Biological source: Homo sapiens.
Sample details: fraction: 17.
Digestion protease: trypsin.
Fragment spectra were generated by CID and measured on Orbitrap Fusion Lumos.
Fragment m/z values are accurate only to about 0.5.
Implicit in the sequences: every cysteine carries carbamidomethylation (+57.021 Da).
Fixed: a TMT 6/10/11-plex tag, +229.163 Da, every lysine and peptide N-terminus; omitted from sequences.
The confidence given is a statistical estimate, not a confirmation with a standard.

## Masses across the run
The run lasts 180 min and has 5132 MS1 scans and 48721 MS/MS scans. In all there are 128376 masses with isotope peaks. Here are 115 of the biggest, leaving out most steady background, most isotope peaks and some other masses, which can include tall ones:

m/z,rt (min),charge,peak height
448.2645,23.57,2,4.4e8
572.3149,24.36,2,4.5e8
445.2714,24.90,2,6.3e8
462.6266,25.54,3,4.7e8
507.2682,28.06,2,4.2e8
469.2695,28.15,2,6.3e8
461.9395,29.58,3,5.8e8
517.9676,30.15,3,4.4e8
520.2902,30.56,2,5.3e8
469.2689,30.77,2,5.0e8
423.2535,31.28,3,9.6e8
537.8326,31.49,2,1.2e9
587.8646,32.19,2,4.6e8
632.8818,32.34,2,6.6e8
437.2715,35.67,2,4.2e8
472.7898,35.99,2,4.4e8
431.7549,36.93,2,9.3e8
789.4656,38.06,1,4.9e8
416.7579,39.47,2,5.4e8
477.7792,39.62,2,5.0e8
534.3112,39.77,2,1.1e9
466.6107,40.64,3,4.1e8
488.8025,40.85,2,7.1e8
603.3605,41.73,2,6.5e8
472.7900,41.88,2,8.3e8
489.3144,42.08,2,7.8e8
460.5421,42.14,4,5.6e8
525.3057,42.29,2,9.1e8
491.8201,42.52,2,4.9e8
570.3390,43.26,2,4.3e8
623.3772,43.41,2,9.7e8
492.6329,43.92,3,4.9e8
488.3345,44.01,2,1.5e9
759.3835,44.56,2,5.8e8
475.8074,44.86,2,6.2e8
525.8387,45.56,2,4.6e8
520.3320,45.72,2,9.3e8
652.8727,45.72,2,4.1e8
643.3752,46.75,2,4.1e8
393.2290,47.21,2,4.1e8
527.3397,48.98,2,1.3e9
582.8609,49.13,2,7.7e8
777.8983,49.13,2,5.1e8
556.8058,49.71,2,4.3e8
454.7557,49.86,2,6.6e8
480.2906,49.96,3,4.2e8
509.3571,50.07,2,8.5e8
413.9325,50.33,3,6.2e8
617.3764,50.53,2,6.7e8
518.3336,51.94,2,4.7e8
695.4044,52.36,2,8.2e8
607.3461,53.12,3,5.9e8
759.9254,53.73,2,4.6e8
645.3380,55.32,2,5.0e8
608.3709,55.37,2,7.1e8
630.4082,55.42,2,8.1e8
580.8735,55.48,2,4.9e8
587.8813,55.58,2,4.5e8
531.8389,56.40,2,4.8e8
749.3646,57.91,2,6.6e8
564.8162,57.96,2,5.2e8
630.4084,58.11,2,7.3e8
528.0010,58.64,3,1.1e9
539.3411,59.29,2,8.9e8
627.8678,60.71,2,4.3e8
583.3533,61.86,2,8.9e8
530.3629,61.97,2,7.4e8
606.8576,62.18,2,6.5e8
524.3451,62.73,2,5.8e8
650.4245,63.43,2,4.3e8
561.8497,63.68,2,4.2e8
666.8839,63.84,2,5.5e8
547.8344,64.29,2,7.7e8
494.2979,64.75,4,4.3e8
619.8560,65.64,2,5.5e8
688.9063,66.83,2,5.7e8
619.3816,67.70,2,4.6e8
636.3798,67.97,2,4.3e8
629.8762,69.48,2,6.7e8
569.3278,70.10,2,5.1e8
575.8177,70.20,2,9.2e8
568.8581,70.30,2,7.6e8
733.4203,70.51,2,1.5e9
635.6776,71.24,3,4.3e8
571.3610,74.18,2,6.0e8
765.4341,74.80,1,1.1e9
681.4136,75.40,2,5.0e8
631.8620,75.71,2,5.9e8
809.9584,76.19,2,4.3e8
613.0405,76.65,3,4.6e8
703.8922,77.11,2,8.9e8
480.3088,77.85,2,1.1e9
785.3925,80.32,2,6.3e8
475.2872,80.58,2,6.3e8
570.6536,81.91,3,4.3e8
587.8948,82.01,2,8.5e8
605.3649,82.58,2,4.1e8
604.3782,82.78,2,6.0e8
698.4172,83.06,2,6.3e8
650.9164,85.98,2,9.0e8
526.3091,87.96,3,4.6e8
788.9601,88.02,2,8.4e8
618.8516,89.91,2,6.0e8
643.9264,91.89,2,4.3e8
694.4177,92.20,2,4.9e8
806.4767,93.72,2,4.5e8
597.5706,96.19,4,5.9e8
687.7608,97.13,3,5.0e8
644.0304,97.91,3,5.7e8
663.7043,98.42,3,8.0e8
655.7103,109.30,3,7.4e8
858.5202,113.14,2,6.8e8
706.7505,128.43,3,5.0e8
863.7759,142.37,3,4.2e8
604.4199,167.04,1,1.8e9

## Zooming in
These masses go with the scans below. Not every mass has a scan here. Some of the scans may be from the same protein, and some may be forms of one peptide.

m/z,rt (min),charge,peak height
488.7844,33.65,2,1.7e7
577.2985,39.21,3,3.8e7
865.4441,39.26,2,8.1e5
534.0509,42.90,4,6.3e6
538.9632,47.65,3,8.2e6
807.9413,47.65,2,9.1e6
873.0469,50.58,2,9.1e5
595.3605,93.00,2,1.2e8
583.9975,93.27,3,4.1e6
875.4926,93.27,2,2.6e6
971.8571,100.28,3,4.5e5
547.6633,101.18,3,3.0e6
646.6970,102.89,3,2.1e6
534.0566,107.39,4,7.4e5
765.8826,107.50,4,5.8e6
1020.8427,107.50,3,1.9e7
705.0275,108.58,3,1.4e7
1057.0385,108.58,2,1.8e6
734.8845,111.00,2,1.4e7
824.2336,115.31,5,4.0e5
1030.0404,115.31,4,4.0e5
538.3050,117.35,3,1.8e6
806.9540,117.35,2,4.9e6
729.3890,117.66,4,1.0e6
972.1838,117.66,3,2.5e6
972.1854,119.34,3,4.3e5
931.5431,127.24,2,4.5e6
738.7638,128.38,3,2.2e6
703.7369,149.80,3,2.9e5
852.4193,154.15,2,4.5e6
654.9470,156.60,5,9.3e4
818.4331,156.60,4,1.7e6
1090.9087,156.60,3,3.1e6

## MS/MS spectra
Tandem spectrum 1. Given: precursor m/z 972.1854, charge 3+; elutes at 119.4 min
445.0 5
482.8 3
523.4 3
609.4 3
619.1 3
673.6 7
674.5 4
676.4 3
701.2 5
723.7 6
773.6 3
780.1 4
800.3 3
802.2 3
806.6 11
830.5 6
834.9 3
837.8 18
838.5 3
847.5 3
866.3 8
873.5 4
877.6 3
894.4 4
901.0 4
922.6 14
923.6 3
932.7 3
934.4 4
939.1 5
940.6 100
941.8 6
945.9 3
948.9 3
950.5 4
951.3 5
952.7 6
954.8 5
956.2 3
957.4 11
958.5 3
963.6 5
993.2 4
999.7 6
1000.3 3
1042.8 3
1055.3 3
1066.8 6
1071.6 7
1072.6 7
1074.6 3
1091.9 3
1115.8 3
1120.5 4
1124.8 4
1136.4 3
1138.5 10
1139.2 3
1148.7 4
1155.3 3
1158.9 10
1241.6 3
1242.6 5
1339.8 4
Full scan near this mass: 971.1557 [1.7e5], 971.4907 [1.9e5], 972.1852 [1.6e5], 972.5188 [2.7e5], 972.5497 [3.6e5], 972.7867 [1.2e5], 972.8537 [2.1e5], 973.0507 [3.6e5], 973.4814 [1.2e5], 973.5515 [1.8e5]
Peak assignments: y11 = 1241.6; b3 +KAN(deam) = 773.6; b11²⁺ = 837.8; b12²⁺ +G = 866.3; b13²⁺ +L = 922.6; b17²⁺ = 1148.7; y8-NH3 = 940.6; y8 or y17²⁺ = 957.4
Peptide: KAN(deam)DITDEVLDGLNPIQTDVER
Match probability: 0.95
Source protein: Laminin subunit alpha-3 (LAMA3, Q16787)

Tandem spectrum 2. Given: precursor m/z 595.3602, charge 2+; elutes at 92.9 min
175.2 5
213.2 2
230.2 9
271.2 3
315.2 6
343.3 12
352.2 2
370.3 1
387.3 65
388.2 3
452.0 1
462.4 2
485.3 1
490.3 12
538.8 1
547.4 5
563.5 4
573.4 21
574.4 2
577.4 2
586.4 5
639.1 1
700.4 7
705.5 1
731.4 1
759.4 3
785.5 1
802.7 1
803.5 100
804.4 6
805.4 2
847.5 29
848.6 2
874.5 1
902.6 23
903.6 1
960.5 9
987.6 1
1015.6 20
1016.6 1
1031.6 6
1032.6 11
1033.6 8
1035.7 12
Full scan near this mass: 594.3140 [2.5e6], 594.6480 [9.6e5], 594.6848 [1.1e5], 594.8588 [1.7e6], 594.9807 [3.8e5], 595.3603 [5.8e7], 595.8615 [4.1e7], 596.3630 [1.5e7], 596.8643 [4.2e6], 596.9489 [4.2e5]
Peak assignments: y1 +R = 175.2; y3 +VI = 387.3; y6 +TPD = 700.4; y7 +F = 847.5; b1 +L = 343.3; b2 +F = 490.3; b5 +TPD = 803.5; b6 +V = 902.6; b7 +I = 1015.6; y2-NH3 = 271.2; b3-H2O = 573.4; b5-H2O = 785.5; a1 = 315.2; a2 = 462.4; a3 = 563.5; p-H2O²⁺ = 586.4; y3 M+1 = 388.2; b5 M+1 = 804.4; y7 M+1 = 848.6; b6 M+1 = 903.6; b7 M+1 = 1016.6
Peptide: LFTPDVIR
Match probability: 0.80
Other contenders: none of these (confidence 0.20)

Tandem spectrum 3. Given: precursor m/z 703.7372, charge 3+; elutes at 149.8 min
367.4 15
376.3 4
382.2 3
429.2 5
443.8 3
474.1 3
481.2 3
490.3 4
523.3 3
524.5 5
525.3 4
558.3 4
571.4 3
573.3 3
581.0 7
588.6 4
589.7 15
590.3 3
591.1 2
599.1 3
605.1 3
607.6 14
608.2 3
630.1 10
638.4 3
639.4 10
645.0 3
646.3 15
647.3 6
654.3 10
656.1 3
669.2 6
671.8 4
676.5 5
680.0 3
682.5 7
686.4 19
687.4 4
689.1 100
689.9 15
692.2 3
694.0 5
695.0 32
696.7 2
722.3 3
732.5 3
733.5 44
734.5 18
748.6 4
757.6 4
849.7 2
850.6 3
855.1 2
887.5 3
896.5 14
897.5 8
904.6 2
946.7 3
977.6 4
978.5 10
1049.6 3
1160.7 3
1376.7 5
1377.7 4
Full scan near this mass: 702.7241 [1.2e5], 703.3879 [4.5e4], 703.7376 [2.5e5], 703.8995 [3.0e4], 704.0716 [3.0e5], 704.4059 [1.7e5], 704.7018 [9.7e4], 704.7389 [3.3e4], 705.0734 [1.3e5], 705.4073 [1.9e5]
Peak assignments: y1 +K = 376.3; y2 +M(ox) = 523.3; y4 +PL = 733.5; y4²⁺ = 367.4; y6 +NV = 946.7; y9²⁺ +PGL = 607.6; b5 = 896.5; b9²⁺ = 639.4; b10 +V = 1376.7; b10²⁺ = 689.1; y4 M+1 = 734.5; b5 M+1 = 897.5; b10 M+1 = 1377.7
Peptide: YGFLWPGLNVPLM(ox)K
Match probability: 0.90
Source protein: Small ribosomal subunit protein uS5m (MRPS5, P82675)

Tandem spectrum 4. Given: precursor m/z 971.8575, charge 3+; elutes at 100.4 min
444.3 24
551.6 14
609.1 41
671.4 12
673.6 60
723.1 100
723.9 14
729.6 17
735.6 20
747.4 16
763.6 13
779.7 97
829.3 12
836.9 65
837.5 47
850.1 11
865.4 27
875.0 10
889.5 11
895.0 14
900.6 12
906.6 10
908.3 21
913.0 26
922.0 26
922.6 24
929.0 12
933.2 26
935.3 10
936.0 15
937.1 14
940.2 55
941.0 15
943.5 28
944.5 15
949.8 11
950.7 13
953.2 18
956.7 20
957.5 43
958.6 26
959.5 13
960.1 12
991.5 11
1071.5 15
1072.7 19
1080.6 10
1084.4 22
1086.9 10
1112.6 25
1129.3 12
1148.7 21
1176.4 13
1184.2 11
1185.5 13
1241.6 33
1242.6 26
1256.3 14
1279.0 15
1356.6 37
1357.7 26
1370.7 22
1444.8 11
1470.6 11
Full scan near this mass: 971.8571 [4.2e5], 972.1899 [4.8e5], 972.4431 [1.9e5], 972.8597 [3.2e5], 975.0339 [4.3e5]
Peak assignments: y6 = 747.4; y11 = 1241.6; y12 +D = 1356.6; y13²⁺ +L = 735.6; b4²⁺ = 444.3; b6²⁺ +IT = 551.6; b7²⁺ +D = 609.1; b8²⁺ +E = 673.6; b9 +V = 1444.8; b9²⁺ = 723.1; b10²⁺ +L = 779.7; b11²⁺ +D = 836.9; b12²⁺ +G = 865.4; b13²⁺ +L = 922.0; b19²⁺ = 1256.3; b13-H2O²⁺ = 913.0; y8 or y17²⁺ = 957.5; y9 or y19²⁺ = 1071.5; y11 M+1 = 1242.6; y12 M+1 = 1357.7
Peptide: KANDITDEVLDGLNPIQTDVER
Match probability: 0.99
Source protein: Laminin subunit alpha-3 (LAMA3, Q16787)

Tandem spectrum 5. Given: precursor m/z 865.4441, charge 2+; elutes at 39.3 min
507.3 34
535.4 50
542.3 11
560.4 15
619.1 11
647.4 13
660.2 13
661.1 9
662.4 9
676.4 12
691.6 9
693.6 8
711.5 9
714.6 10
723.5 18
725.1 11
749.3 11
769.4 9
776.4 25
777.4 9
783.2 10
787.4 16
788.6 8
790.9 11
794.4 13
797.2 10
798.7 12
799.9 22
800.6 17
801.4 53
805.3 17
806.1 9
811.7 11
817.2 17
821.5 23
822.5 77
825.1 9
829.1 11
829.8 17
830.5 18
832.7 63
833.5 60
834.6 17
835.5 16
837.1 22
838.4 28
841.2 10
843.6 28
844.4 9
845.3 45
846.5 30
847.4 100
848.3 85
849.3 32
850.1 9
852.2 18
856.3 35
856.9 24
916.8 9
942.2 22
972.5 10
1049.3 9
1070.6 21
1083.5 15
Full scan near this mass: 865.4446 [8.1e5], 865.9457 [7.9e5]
Peak assignments: y5 = 660.2; y10 = 1083.5; b3 +FRN = 647.4; b8 = 1070.6; p-H2O²⁺ = 856.3
Peptide: FRNPPGGDNLEER
Match probability: 0.80
Other contenders: none of these (confidence 0.20)
Source protein: Cell cycle control protein 50A (TMEM30A, Q9NV96), if the peptide is right

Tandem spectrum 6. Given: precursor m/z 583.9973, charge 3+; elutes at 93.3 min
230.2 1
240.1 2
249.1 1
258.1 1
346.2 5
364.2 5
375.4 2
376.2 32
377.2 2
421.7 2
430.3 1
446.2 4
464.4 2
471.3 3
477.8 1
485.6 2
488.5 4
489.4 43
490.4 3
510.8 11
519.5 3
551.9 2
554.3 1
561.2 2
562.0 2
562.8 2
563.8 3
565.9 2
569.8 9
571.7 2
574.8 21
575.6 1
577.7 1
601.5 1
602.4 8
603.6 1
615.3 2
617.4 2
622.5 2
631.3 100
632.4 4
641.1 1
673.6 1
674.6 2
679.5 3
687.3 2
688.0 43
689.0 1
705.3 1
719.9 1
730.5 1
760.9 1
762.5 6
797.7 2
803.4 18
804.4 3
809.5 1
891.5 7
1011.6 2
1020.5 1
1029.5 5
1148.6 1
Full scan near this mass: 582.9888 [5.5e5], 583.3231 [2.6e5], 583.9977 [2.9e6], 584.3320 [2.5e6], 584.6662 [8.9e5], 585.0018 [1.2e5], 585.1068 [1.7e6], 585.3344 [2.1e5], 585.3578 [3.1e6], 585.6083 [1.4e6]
Peak assignments: y1 +K = 376.2; y2 +L = 489.4; y3 +L = 602.4; b4 = 615.3; b5 +F = 762.5; b6 +E = 891.5; b6²⁺ = 446.2; b7²⁺ +E = 510.8; b8 +Q = 1148.6; b8²⁺ = 574.8; b9²⁺ +L = 631.3; b10²⁺ +L = 688.0; y2-H2O = 471.3; b8-H2O²⁺ = 565.9; b9-H2O²⁺ = 622.5; y1 M+1 = 377.2; y2 M+1 = 490.4; y3 M+1 = 603.6
Peptide: EANAFEEQLLK
Match probability: 0.99
Source protein: Mitotic checkpoint serine/threonine-protein kinase BUB1 (BUB1, O43683)

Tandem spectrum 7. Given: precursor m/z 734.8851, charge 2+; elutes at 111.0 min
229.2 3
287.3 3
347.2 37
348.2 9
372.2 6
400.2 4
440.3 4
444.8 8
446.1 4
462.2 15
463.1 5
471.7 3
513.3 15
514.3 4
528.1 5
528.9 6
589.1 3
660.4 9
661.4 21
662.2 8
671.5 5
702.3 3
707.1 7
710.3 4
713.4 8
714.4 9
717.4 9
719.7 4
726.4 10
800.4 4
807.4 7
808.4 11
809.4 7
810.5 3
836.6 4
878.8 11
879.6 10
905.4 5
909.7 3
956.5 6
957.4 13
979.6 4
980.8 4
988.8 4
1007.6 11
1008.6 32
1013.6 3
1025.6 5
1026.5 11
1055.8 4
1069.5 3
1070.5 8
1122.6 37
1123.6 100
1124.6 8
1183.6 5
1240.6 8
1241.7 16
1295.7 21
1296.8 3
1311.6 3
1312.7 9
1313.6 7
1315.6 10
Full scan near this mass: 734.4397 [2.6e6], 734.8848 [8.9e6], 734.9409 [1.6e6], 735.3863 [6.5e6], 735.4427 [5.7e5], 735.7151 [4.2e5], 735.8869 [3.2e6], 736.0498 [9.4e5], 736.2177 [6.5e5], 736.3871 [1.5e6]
Peak assignments: y3 +GDR = 347.2; y4 +N(deam) = 462.2; y6 +AE = 662.2; y8 +FF = 956.5; y9 +L = 1069.5; b1 +G = 287.3; b2 +L = 400.2; b3 +L = 513.3; b4 +F = 660.4; b5 +F = 807.4; b7 +AE = 1007.6; b8 +N(deam) = 1122.6; a2 = 372.2; a7 = 979.6; y4 M+1 = 463.1; b3 M+1 = 514.3
Peptide: GLLFFAEN(deam)GDR
Match probability: 0.99
Source protein: Laminin subunit alpha-3 (LAMA3, Q16787)

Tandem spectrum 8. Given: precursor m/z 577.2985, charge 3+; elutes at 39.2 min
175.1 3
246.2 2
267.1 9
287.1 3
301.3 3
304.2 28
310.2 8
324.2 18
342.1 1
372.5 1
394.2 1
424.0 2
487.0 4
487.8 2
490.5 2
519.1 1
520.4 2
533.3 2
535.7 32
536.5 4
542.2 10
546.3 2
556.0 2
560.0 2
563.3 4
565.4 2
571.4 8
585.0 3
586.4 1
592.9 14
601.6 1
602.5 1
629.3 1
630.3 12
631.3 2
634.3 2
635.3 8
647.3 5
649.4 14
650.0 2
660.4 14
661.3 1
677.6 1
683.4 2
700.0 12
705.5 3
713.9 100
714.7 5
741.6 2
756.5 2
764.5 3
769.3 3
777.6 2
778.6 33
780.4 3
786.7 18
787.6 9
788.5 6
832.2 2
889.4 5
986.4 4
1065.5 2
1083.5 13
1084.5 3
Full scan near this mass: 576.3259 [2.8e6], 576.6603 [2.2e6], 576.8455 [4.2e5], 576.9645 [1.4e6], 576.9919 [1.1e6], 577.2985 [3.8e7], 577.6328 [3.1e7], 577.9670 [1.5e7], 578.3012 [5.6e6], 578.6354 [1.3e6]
Peak assignments: y1 +R = 175.1; y2 +E = 304.2; y5 +NLE = 660.4; y7 +GD = 832.2; y8 +G = 889.4; y9 +P = 986.4; y10 +P = 1083.5; y10²⁺ = 542.2; b2 +FR = 533.3; b2²⁺ = 267.1; b3 +N = 647.3; b3²⁺ = 324.2; b8²⁺ = 535.7; b9²⁺ +N = 592.9; b10²⁺ +L = 649.4; b11²⁺ +E = 713.9; b12²⁺ +E = 778.6; y2-NH3 = 287.1; y10-H2O = 1065.5; b3-NH3 = 630.3; b12-H2O²⁺ = 769.3; b3-NH3 M+1 = 631.3; y5 M+1 = 661.3; y10 M+1 = 1084.5
Peptide: FRNPPGGDNLEER
Match probability: 0.99
Source protein: Cell cycle control protein 50A (TMEM30A, Q9NV96)

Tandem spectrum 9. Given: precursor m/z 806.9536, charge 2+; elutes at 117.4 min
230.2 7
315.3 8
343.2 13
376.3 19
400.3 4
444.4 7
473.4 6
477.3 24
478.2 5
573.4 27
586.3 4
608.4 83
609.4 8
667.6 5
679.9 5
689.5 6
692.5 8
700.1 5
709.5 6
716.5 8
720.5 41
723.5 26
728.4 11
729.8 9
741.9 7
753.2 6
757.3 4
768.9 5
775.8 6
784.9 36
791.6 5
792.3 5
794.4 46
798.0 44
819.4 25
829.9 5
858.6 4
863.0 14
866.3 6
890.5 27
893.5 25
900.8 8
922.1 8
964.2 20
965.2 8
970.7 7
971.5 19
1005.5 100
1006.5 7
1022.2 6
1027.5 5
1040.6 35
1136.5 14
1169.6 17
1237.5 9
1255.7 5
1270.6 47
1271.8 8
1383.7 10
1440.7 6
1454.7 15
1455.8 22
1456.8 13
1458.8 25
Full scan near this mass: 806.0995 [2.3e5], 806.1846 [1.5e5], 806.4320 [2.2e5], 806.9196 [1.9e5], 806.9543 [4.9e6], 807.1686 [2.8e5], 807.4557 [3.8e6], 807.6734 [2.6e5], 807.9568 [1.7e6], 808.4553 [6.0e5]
Peak assignments: y1 +K = 376.3; y2 +T = 477.3; y3 +M = 608.4; y4 +D = 723.5; y5 +A = 794.4; y6 +V = 893.5; y7 +F = 1040.6; y8 +E = 1169.6; y9 +T = 1270.6; b1 +L = 343.2; b2 +T = 444.4; b3 +E = 573.4; b4 +F = 720.5; b5 +V = 819.4; b6 +A = 890.5; b7 +D = 1005.5; b8 +M = 1136.5; b9 +T = 1237.5; a1 = 315.3; a4 = 692.5; p-H2O²⁺ = 798.0; y2 M+1 = 478.2; y3 M+1 = 609.4; b7 M+1 = 1006.5; y9 M+1 = 1271.8
Peptide: LTEFVADMTK
Match probability: 0.99
Source protein: Nucleosome-remodeling factor subunit BPTF (BPTF, Q12830)

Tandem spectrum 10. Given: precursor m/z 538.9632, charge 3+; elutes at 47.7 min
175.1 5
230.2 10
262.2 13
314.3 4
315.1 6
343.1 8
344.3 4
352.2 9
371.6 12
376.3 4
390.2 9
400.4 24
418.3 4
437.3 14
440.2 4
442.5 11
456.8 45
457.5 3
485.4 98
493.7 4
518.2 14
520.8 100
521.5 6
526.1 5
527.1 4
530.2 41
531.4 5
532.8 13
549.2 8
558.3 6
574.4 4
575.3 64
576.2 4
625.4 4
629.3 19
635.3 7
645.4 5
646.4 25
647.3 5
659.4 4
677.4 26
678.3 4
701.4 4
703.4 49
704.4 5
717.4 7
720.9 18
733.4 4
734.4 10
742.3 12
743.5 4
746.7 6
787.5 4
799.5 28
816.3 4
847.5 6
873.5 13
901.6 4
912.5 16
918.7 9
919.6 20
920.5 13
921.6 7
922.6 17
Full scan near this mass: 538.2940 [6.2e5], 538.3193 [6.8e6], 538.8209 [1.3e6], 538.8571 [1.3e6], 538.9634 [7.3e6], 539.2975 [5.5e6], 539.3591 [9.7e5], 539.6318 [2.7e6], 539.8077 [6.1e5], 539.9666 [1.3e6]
Peak assignments: y1 +R = 175.1; y2 +S = 262.2; y3 +Q = 390.2; y4 +Q = 518.2; y5 +G = 575.3; y6 +A = 646.4; y7 +G = 703.4; y7²⁺ = 352.2; y8 +I = 816.3; y9 +G = 873.5; y9²⁺ = 437.3; y10²⁺ +I = 493.7; b3 +N(deam)GQ = 530.2; b4 +V = 629.3; b5 +I = 742.3; b6 +G = 799.5; b7 +I = 912.5; b7²⁺ = 456.8; b8²⁺ +G = 485.4; b9²⁺ +A = 520.8; b10²⁺ +G = 549.2; b12²⁺ +QQ = 677.4; b13²⁺ +S = 720.9; y5-NH3 = 558.3; y7-H2O²⁺ = 343.1; b3 M+1 = 531.4; y5 M+1 = 576.2; y6 M+1 = 647.3; y7 M+1 = 704.4; b5 M+1 = 743.5
Peptide: N(deam)GQVIGIGAGQQSR
Match probability: 0.85
Other contenders: NGQ(deam)VIGIGAGQQSR (confidence 0.10)
The site of the modification is ambiguous.
Source protein: Bifunctional purine biosynthesis protein ATIC (ATIC, P31939)

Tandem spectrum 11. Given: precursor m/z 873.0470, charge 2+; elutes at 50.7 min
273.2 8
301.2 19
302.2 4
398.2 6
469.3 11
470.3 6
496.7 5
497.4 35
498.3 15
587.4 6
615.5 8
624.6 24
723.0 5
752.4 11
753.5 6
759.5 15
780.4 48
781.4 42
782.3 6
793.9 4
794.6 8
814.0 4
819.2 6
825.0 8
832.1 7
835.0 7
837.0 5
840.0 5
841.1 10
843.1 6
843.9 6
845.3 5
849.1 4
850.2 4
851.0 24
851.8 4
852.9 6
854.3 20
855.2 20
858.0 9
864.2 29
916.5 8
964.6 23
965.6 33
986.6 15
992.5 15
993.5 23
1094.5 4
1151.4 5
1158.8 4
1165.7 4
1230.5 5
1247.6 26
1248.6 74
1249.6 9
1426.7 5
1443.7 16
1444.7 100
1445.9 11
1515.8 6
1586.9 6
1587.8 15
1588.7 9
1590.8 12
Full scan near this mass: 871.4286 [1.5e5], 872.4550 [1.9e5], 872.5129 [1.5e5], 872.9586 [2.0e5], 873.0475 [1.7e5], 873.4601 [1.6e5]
Peak assignments: y5 = 759.5; y9 = 1158.8; b1 +K = 587.4; b5 = 986.6; p-H2O²⁺ = 864.2
Peptide: KAVNDVNGLK
Match probability: 0.60
Other contenders: none of these (confidence 0.40)
Source protein: Probable rRNA-processing protein EBP2 (EBNA1BP2, Q99848), if the peptide is right

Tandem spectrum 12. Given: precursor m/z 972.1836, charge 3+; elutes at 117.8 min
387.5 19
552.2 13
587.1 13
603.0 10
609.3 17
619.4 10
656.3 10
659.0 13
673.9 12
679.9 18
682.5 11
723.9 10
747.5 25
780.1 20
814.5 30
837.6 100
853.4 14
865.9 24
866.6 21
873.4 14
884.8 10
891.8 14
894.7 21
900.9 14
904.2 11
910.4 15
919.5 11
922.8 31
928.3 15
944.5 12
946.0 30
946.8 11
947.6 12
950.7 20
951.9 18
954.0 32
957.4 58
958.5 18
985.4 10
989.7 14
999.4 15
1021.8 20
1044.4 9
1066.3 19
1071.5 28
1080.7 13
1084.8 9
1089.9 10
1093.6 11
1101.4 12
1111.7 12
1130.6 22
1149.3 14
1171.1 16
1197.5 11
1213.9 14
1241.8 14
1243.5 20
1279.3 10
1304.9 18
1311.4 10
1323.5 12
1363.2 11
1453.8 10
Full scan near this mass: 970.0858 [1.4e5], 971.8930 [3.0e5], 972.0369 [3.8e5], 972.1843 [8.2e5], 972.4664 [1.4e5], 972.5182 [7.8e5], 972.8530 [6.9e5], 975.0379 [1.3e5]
Same precursor as scan 1, but 2 min earlier. The peaks in common include scan 1's b11²⁺, b12²⁺, b13²⁺ and y11.
Peak assignments: y5 = 619.4; y6 +Q = 747.5; y8 +PI = 957.4; y11 +GLN = 1241.8; b3²⁺ +KAN(deam) = 387.5; b7²⁺ = 609.3; b8²⁺ +E = 673.9; b10²⁺ +VL = 780.1; b11²⁺ +D = 837.6; b12²⁺ +G = 865.9; b13²⁺ +L = 922.8; y9 or y19²⁺ = 1071.5; b16²⁺ or b6-H2O = 1084.8; y8 M+1 = 958.5
Peptide: KAN(deam)DITDEVLDGLNPIQTDVER
Match probability: 0.95
Source protein: Laminin subunit alpha-3 (LAMA3, Q16787)

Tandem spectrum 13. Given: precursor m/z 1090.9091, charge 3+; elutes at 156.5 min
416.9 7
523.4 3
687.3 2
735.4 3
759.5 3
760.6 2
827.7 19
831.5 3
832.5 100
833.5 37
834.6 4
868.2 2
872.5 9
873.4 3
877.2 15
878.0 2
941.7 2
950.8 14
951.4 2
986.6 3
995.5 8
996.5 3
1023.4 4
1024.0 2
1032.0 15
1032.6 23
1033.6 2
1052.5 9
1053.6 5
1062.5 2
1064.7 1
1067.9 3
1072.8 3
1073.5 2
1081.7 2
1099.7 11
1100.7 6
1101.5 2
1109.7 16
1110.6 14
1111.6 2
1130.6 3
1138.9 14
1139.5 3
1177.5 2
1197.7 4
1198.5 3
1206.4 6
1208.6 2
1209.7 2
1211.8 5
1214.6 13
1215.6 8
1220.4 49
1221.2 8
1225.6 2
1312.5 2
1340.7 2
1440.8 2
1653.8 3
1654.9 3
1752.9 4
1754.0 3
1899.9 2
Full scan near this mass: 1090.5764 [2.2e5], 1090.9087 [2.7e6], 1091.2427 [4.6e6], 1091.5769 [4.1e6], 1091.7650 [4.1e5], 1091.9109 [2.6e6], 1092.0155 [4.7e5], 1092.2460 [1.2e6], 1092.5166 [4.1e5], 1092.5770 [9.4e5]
Peak assignments: y2 +FK = 523.4; y4 +PD = 735.4; y5 +P = 832.5; y5²⁺ = 416.9; y6 +Y = 995.5; y7 +G = 1052.5; y8 +G = 1109.7; y9 +V = 1208.6; b5 = 759.5; b6 +L = 872.5; b7 +N = 986.6; b8 +L = 1099.7; b9 +D = 1214.6; b11 +PE = 1440.8; b13 +NV = 1653.8; b13²⁺ = 827.7; b14 +V = 1752.9; b14²⁺ = 877.2; b15 +F = 1899.9; b15²⁺ = 950.8; b16²⁺ +Y = 1032.0; b19²⁺ +VGG = 1138.9; b20²⁺ +Y = 1220.4; b9-NH3 = 1197.7; b5 M+1 = 760.6; y5 M+1 = 833.5; b6 M+1 = 873.4; y6 M+1 = 996.5; y7 M+1 = 1053.6; b8 M+1 = 1100.7; b9-NH3 M+1 = 1198.5; y9 M+1 = 1209.7; b9 M+1 = 1215.6; b13 M+1 = 1654.9; b14 M+1 = 1754.0
Peptide: NSNTLLNLDPENVVFYVGGYPPDFK
Match probability: 0.99
Source protein: Laminin subunit alpha-3 (LAMA3, Q16787)

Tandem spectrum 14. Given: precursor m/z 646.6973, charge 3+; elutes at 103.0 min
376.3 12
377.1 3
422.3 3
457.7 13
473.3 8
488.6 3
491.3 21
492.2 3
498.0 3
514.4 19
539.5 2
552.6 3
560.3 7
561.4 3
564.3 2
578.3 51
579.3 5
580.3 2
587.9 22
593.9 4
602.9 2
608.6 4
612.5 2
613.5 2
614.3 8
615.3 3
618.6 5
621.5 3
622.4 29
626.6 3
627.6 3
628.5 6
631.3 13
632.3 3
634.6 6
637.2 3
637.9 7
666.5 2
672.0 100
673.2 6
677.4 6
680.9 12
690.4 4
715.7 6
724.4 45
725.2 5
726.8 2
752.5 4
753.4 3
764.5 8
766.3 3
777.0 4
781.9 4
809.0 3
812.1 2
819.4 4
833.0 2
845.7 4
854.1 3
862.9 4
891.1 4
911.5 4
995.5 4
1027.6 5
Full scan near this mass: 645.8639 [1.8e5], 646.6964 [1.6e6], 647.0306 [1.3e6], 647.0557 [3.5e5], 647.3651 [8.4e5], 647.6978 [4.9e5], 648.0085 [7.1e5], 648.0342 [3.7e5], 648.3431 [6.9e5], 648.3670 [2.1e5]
Peak assignments: y1 +K = 376.3; y2 +D = 491.3; y3 +S = 578.3; y4 +V = 677.4; y5 +S = 764.5; y6 +F = 911.5; b7²⁺ = 457.7; b8 +L = 1027.6; b8²⁺ = 514.4; b9²⁺ +F = 587.9; b10²⁺ +S = 631.3; b11²⁺ +V = 680.9; b12²⁺ +S = 724.4; y2-H2O = 473.3; y3-H2O = 560.3; b10-H2O²⁺ = 622.4; b11-H2O²⁺ = 672.0; y2 M+1 = 492.2; y3 M+1 = 579.3
Peptide: M(ox)APGQLALFSVSDK
Match probability: 0.98
Source protein: Bifunctional purine biosynthesis protein ATIC (ATIC, P31939)

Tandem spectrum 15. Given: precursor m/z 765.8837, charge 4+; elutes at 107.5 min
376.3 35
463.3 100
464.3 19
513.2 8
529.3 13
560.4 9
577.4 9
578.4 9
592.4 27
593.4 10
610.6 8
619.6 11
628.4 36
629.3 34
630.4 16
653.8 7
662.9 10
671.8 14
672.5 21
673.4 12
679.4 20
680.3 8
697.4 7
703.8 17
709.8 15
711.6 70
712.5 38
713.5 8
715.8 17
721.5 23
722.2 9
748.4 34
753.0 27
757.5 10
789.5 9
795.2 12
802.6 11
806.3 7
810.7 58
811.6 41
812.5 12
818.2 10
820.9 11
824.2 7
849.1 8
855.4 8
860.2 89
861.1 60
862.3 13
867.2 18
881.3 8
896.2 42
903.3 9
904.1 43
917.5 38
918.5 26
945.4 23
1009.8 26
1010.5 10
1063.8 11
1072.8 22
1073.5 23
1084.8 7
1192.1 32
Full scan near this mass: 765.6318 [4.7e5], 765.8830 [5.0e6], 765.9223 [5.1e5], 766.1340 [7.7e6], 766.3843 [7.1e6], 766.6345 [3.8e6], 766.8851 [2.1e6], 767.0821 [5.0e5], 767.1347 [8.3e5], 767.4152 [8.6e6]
Peak assignments: y1 +K = 376.3; y2 +S = 463.3; y3 +E = 592.4; y4 +S = 679.4; y7²⁺ +MQS = 513.2; y10²⁺ +STE = 671.8; y11²⁺ +V = 721.5; y13²⁺ +VV = 820.9; y17²⁺ = 1072.8; b3 +VTV = 529.3; b4 +V = 628.4; b6 +CE = 917.5; b12²⁺ = 810.7; b13²⁺ +V = 860.2; y5-H2O = 748.4; b4-H2O = 610.6; y2 M+1 = 464.3; y3 M+1 = 593.4; y4 M+1 = 680.3; b6 M+1 = 918.5
Peptide: VTVVCEPEDYVVVSTEMQSSESK
Match probability: 0.99
Source protein: Bifunctional purine biosynthesis protein ATIC (ATIC, P31939)

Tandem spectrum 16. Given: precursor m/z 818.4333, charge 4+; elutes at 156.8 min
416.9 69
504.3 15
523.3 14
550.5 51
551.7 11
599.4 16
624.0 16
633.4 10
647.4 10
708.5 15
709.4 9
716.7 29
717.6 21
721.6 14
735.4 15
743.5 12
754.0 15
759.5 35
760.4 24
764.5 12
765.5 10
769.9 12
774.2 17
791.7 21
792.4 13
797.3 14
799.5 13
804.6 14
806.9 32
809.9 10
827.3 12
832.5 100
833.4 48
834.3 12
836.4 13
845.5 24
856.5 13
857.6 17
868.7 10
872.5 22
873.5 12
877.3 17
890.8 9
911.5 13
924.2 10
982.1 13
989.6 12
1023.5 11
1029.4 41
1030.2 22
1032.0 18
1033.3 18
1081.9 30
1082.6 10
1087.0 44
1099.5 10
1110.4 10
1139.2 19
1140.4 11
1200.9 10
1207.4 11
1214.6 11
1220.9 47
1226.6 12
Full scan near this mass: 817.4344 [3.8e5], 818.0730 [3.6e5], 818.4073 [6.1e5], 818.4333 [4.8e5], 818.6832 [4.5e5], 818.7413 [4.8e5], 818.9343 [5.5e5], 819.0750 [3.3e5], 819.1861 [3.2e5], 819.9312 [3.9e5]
Same neutral mass as scan 13, in a different charge state and at about the same time. The peaks in common include scan 13's b8, b9, b14²⁺, b16²⁺, y2, y4, y5 and y5²⁺.
Peak assignments: y2 +FK = 523.3; y4 +PD = 735.4; y5 +P = 832.5; y5²⁺ = 416.9; y16²⁺ = 1029.4; y17²⁺ +D = 1087.0; b5 = 759.5; b6 +L = 872.5; b8 +NL = 1099.5; b8²⁺ = 550.5; b9 +D = 1214.6; b14²⁺ = 877.3; b16²⁺ +FY = 1032.0; b17²⁺ +V = 1081.9; b18²⁺ +G = 1110.4; b8-NH3 = 1082.6; y5 M+1 = 833.4; b6 M+1 = 873.5
Peptide: NSNTLLNLDPENVVFYVGGYPPDFK
Match probability: 0.90
Source protein: Laminin subunit alpha-3 (LAMA3, Q16787)

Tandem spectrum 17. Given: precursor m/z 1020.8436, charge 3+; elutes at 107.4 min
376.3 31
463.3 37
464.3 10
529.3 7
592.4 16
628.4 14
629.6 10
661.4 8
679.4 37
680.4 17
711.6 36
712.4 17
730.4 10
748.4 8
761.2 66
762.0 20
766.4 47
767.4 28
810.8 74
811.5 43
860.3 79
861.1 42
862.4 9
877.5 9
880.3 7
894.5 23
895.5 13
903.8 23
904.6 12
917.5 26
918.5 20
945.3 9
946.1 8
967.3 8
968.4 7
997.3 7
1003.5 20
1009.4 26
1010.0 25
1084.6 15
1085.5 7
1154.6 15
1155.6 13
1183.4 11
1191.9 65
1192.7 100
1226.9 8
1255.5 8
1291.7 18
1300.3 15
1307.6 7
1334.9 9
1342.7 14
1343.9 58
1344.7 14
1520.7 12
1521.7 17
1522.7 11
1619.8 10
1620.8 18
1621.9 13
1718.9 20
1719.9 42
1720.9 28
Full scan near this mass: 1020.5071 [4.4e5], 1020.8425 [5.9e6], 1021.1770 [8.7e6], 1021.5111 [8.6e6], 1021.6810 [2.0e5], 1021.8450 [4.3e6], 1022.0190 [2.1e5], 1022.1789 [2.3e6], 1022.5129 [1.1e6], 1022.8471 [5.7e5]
Same neutral mass as scan 15, at another charge and at about the same time. Recurring here: that scan's b4, b6, b12²⁺, b13²⁺, y1, y2, y3 and y4.
Peak assignments: y1 +K = 376.3; y2 +S = 463.3; y3 +E = 592.4; y4 +S = 679.4; y5 +S = 766.4; y6 +Q = 894.5; y8 +EM = 1154.6; y9 +T = 1255.5; y10 +S = 1342.7; b3 +VTV = 529.3; b4 +V = 628.4; b6 +CE = 917.5; b11 = 1520.7; b11²⁺ = 761.2; b12 +V = 1619.8; b12²⁺ = 810.8; b13 +V = 1718.9; b13²⁺ = 860.3; b14²⁺ +S = 903.8; b19²⁺ = 1191.9; y4-H2O = 661.4; y5-H2O = 748.4; y6-NH3 = 877.5; b16-H2O²⁺ = 1009.4; y2 M+1 = 464.3; y4 M+1 = 680.4; y5 M+1 = 767.4; y6 M+1 = 895.5; y8 M+1 = 1155.6
Peptide: VTVVCEPEDYVVVSTEMQSSESK
Match probability: 0.99
Source protein: Bifunctional purine biosynthesis protein ATIC (ATIC, P31939)

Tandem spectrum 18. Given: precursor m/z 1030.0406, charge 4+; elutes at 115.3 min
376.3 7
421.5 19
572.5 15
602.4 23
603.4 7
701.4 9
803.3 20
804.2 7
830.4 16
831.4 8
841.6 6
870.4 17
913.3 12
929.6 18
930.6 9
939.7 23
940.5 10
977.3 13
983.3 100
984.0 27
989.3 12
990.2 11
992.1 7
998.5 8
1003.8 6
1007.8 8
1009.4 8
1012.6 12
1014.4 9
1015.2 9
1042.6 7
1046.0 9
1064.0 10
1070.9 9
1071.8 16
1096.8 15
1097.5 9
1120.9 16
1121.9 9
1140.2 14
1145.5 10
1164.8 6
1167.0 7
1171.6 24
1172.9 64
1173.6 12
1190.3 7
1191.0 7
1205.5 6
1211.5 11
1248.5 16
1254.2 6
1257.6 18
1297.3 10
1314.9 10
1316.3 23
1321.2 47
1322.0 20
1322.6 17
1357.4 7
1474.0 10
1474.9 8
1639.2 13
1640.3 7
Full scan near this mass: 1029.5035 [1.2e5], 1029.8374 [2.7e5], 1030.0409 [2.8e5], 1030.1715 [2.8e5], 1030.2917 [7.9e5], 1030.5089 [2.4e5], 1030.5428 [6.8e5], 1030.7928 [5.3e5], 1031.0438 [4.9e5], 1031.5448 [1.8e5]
Peak assignments: y1 +K = 376.3; y3 +PV = 572.5; y5 +RL = 841.6; y5²⁺ = 421.5; y16²⁺ = 989.3; y17²⁺ +L = 1046.0; y19²⁺ +CE = 1190.3; y22²⁺ +PLK = 1474.0; y22³⁺ = 983.3; y24³⁺ +LE = 1064.0; y25³⁺ +V = 1096.8; y27³⁺ +VE = 1172.9; b3 +EQD = 602.4; b4 +V = 701.4; b5 +E = 830.4; b6 +V = 929.6; b7 +L = 1042.6; b8 +E = 1171.6; b15²⁺ = 1120.9; b18²⁺ +SGE = 1257.6; b25²⁺ = 1639.2; y15²⁺ or y6-NH3 = 939.7; b3 M+1 = 603.4; b5 M+1 = 831.4; b6 M+1 = 930.6
Peptide: EQDVEVLEPLKCELVSGESTGNCEDRLPVK
Match probability: 0.99
Source protein: Nucleosome-remodeling factor subunit BPTF (BPTF, Q12830)

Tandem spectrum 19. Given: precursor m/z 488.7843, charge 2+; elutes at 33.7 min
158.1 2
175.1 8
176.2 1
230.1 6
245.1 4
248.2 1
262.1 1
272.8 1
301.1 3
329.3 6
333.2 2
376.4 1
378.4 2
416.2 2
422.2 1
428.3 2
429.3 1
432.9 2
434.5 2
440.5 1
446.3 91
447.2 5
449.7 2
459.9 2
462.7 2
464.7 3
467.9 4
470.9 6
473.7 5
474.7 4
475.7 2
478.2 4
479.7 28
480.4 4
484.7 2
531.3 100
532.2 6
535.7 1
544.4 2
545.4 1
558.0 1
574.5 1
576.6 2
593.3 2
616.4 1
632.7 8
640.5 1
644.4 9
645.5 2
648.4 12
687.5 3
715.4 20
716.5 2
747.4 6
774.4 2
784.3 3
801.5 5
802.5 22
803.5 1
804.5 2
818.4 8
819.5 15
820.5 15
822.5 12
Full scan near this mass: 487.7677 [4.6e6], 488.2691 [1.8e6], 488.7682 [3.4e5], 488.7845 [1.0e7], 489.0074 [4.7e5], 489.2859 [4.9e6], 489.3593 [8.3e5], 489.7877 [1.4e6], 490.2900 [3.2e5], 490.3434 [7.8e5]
Peak assignments: y1 +R = 175.1; y3 +AS = 333.2; y4 +L = 446.3; y6 +SD = 648.4; b1 +V = 329.3; b3 +SD = 531.3; b4 +L = 644.4; b5 +A = 715.4; b6 +S = 802.5; y1-NH3 = 158.1; y2-NH3 = 245.1; y4-H2O = 428.3; a5 = 687.5; p-H2O²⁺ = 479.7; y4 M+1 = 447.2; b3 M+1 = 532.2; b4 M+1 = 645.5; b5 M+1 = 716.5; b6 M+1 = 803.5
Peptide: VSDLASR
Match probability: 0.99
Source protein: Nucleosome-remodeling factor subunit BPTF (BPTF, Q12830)

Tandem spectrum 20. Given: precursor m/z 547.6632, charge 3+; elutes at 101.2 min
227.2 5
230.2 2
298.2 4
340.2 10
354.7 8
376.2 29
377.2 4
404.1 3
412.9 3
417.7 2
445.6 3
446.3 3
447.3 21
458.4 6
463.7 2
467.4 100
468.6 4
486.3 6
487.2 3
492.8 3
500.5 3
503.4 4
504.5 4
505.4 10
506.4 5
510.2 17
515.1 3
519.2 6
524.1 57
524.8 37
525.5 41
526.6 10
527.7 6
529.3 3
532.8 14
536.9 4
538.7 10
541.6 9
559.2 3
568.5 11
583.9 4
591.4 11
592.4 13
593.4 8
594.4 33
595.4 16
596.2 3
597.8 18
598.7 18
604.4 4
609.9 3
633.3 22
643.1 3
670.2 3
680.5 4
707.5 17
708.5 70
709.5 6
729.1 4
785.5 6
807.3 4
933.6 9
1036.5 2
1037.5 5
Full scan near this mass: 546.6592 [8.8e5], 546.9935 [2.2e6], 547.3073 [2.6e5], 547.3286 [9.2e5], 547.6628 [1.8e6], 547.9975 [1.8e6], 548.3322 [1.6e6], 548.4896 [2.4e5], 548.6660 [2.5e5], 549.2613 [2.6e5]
Peak assignments: y1 +K = 376.2; y2 +A = 447.3; y3 +F = 594.4; y4 +I = 707.5; y6 +PE = 933.6; y6²⁺ = 467.4; y8²⁺ +HL = 592.4; b4 = 708.5; b7²⁺ +PEI = 524.8; b8²⁺ +F = 597.8; b4²⁺ or y4²⁺ = 354.7; y1 M+1 = 377.2; b4 M+1 = 709.5
Peptide: EVHLPEIFAK
Match probability: 0.99
Source protein: Kelch repeat and BTB domain-containing protein 8 (KBTBD8, Q8NFY9)

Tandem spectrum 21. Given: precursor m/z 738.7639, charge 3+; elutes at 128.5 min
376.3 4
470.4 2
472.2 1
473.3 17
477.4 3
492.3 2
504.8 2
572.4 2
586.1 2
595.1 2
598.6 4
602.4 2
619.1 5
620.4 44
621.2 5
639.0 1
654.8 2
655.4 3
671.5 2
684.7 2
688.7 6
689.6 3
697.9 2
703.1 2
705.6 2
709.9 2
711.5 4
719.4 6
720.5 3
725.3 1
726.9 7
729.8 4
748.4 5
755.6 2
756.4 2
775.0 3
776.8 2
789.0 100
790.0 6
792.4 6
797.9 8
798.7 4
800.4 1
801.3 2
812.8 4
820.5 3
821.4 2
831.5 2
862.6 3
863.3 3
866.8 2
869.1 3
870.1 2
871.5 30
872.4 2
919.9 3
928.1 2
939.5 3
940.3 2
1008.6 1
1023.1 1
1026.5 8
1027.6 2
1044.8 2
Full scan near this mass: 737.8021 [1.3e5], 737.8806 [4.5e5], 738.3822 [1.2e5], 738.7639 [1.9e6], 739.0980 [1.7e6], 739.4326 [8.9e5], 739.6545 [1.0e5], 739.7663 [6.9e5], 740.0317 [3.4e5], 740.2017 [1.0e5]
Peak assignments: y1 +K = 376.3; y2 +P = 473.3; y3 +F = 620.4; y4 +V = 719.4; y5 +T = 820.5; b6 = 939.5; b7 +S = 1026.5; b11²⁺ = 697.9; b12²⁺ +T = 748.4; b13²⁺ +V = 797.9; b14²⁺ +F = 871.5; y3-H2O = 602.4; b13-H2O²⁺ = 789.0; y4 M+1 = 720.5; b6 M+1 = 940.3; b7 M+1 = 1027.6
Peptide: LEPQELSPLSATVFPK
Match probability: 0.99
Source protein: GON-4-like protein (GON4L, Q3T8J9) (or a close relative)

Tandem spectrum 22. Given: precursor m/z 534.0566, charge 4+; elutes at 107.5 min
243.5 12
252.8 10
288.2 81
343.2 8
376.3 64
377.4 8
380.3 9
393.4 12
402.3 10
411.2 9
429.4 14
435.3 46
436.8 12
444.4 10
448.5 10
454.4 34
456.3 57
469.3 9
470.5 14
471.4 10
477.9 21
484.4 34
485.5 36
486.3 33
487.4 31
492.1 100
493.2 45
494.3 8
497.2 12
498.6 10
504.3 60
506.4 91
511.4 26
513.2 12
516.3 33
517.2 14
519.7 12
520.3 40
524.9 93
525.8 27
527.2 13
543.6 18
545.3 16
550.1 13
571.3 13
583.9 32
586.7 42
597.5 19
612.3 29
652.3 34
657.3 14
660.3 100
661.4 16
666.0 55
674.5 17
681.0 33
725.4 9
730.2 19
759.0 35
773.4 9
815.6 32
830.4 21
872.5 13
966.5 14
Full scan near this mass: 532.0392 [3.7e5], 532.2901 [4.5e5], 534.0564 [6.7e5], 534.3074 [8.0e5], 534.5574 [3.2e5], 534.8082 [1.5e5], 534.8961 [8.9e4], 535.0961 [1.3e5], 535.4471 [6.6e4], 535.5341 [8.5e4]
Peak assignments: y1 +K = 376.3; y2 +Q = 504.3; y2²⁺ = 252.8; y4 +GL = 674.5; y8²⁺ = 583.9; y9²⁺ +H = 652.3; y9³⁺ = 435.3; y10²⁺ +G = 681.0; y10³⁺ = 454.4; y11³⁺ +I = 492.1; b3 +SID = 545.3; b4 +D = 660.3; b5 +I = 773.4; b6 +G = 830.4; b7²⁺ +H = 484.4; b9²⁺ +LI = 597.5; b10²⁺ +H = 666.0; b12²⁺ +EG = 759.0; b12³⁺ = 506.4; b13²⁺ +L = 815.6; a2 or y5²⁺ = 402.3; y7²⁺ or b3-H2O = 527.2; y1 M+1 = 377.4; b4 M+1 = 661.4
Peptide: SIDDIGHLIHEGLQK
Match probability: 0.99
Source protein: Tetratricopeptide repeat protein 17 (TTC17, Q96AE7)

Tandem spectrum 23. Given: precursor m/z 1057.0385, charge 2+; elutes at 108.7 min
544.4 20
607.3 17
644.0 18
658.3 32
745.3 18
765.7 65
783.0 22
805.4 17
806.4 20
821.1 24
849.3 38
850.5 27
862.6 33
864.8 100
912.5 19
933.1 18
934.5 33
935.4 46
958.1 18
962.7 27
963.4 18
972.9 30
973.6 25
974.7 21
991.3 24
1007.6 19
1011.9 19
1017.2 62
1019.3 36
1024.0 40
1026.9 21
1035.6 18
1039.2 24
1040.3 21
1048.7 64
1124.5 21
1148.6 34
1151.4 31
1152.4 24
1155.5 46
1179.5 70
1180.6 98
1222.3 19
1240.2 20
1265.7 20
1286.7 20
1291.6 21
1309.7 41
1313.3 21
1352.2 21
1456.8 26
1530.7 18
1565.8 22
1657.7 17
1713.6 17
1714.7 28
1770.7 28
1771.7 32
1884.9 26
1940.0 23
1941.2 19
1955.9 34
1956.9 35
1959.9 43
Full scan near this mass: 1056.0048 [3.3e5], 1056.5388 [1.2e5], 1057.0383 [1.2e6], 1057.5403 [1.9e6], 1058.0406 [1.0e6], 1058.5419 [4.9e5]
Peak assignments: y7 = 849.3; y8 +I = 962.7; y10 +GC = 1179.5; y15 = 1713.6; y16 +G = 1770.7; b4 = 544.4; b5 +N = 658.3; b6 +F = 805.4; b7 +E = 934.5; b8 +G = 991.3; b9 +C = 1151.4; y6-NH3 = 745.3; y11-NH3 = 1291.6; y7 M+1 = 850.5; b9 M+1 = 1152.4; y16 M+1 = 1771.7
Peptide: LGGSNFEGCISNVFVQR
Match probability: 0.99
Source protein: Laminin subunit alpha-3 (LAMA3, Q16787)

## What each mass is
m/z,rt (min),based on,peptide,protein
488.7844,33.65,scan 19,VSDLASR,BPTF
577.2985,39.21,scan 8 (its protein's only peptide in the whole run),FRNPPGGDNLEER,TMEM30A (rests on one peptide)
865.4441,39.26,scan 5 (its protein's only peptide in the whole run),FRNPPGGDNLEER (uncertain),"TMEM30A, if the peptide is right (rests on one peptide)"
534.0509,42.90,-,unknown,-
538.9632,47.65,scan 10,N(deam)GQVIGIGAGQQSR (site uncertain),ATIC
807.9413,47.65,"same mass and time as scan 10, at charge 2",N(deam)GQVIGIGAGQQSR (site uncertain),ATIC
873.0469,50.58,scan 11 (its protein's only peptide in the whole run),KAVNDVNGLK (uncertain),"EBNA1BP2, if the peptide is right (rests on one peptide)"
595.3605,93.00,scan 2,LFTPDVIR (uncertain),-
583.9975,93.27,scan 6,EANAFEEQLLK,BUB1
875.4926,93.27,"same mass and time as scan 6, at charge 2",EANAFEEQLLK,BUB1
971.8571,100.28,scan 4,KANDITDEVLDGLNPIQTDVER,LAMA3
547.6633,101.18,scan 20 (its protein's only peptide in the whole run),EVHLPEIFAK,KBTBD8 (rests on one peptide)
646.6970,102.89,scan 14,M(ox)APGQLALFSVSDK,ATIC
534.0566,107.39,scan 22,SIDDIGHLIHEGLQK,TTC17
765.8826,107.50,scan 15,VTVVCEPEDYVVVSTEMQSSESK,ATIC
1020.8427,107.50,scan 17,VTVVCEPEDYVVVSTEMQSSESK,ATIC
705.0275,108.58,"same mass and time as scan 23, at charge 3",LGGSNFEGCISNVFVQR,LAMA3
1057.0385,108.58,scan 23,LGGSNFEGCISNVFVQR,LAMA3
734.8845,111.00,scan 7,GLLFFAEN(deam)GDR,LAMA3
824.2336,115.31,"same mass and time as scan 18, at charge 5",EQDVEVLEPLKCELVSGESTGNCEDRLPVK,BPTF
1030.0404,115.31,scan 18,EQDVEVLEPLKCELVSGESTGNCEDRLPVK,BPTF
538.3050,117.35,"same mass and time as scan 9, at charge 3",LTEFVADMTK,BPTF
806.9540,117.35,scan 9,LTEFVADMTK,BPTF
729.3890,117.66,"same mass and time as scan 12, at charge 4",KAN(deam)DITDEVLDGLNPIQTDVER,LAMA3
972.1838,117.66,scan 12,KAN(deam)DITDEVLDGLNPIQTDVER,LAMA3
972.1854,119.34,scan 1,KAN(deam)DITDEVLDGLNPIQTDVER,LAMA3
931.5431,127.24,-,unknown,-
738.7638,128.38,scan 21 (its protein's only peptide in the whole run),LEPQELSPLSATVFPK,GON4L (or a close relative) (rests on one peptide)
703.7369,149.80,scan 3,YGFLWPGLNVPLM(ox)K,MRPS5
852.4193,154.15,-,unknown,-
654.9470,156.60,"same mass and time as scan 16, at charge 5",NSNTLLNLDPENVVFYVGGYPPDFK,LAMA3
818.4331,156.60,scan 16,NSNTLLNLDPENVVFYVGGYPPDFK,LAMA3
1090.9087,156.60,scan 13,NSNTLLNLDPENVVFYVGGYPPDFK,LAMA3

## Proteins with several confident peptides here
- Scans 1, 4, 7, 12, 13, 16 and 23: 4 peptides of Laminin subunit alpha-3 (LAMA3, Q16787). These scans cover residues 2294-2315, 2524-2548, 2633-2643 and 2887-2903 of its 3333 residues.
- Scans 9, 18 and 19: 3 peptides of Nucleosome-remodeling factor subunit BPTF (BPTF, Q12830). These scans cover residues 1319-1325, 1449-1478 and 2989-2998 of its 3046 residues.
- Scans 10, 14, 15 and 17: 3 peptides of Bifunctional purine biosynthesis protein ATIC (ATIC, P31939). These scans cover residues 1-14, 142-164 and 438-451 of its 592 residues.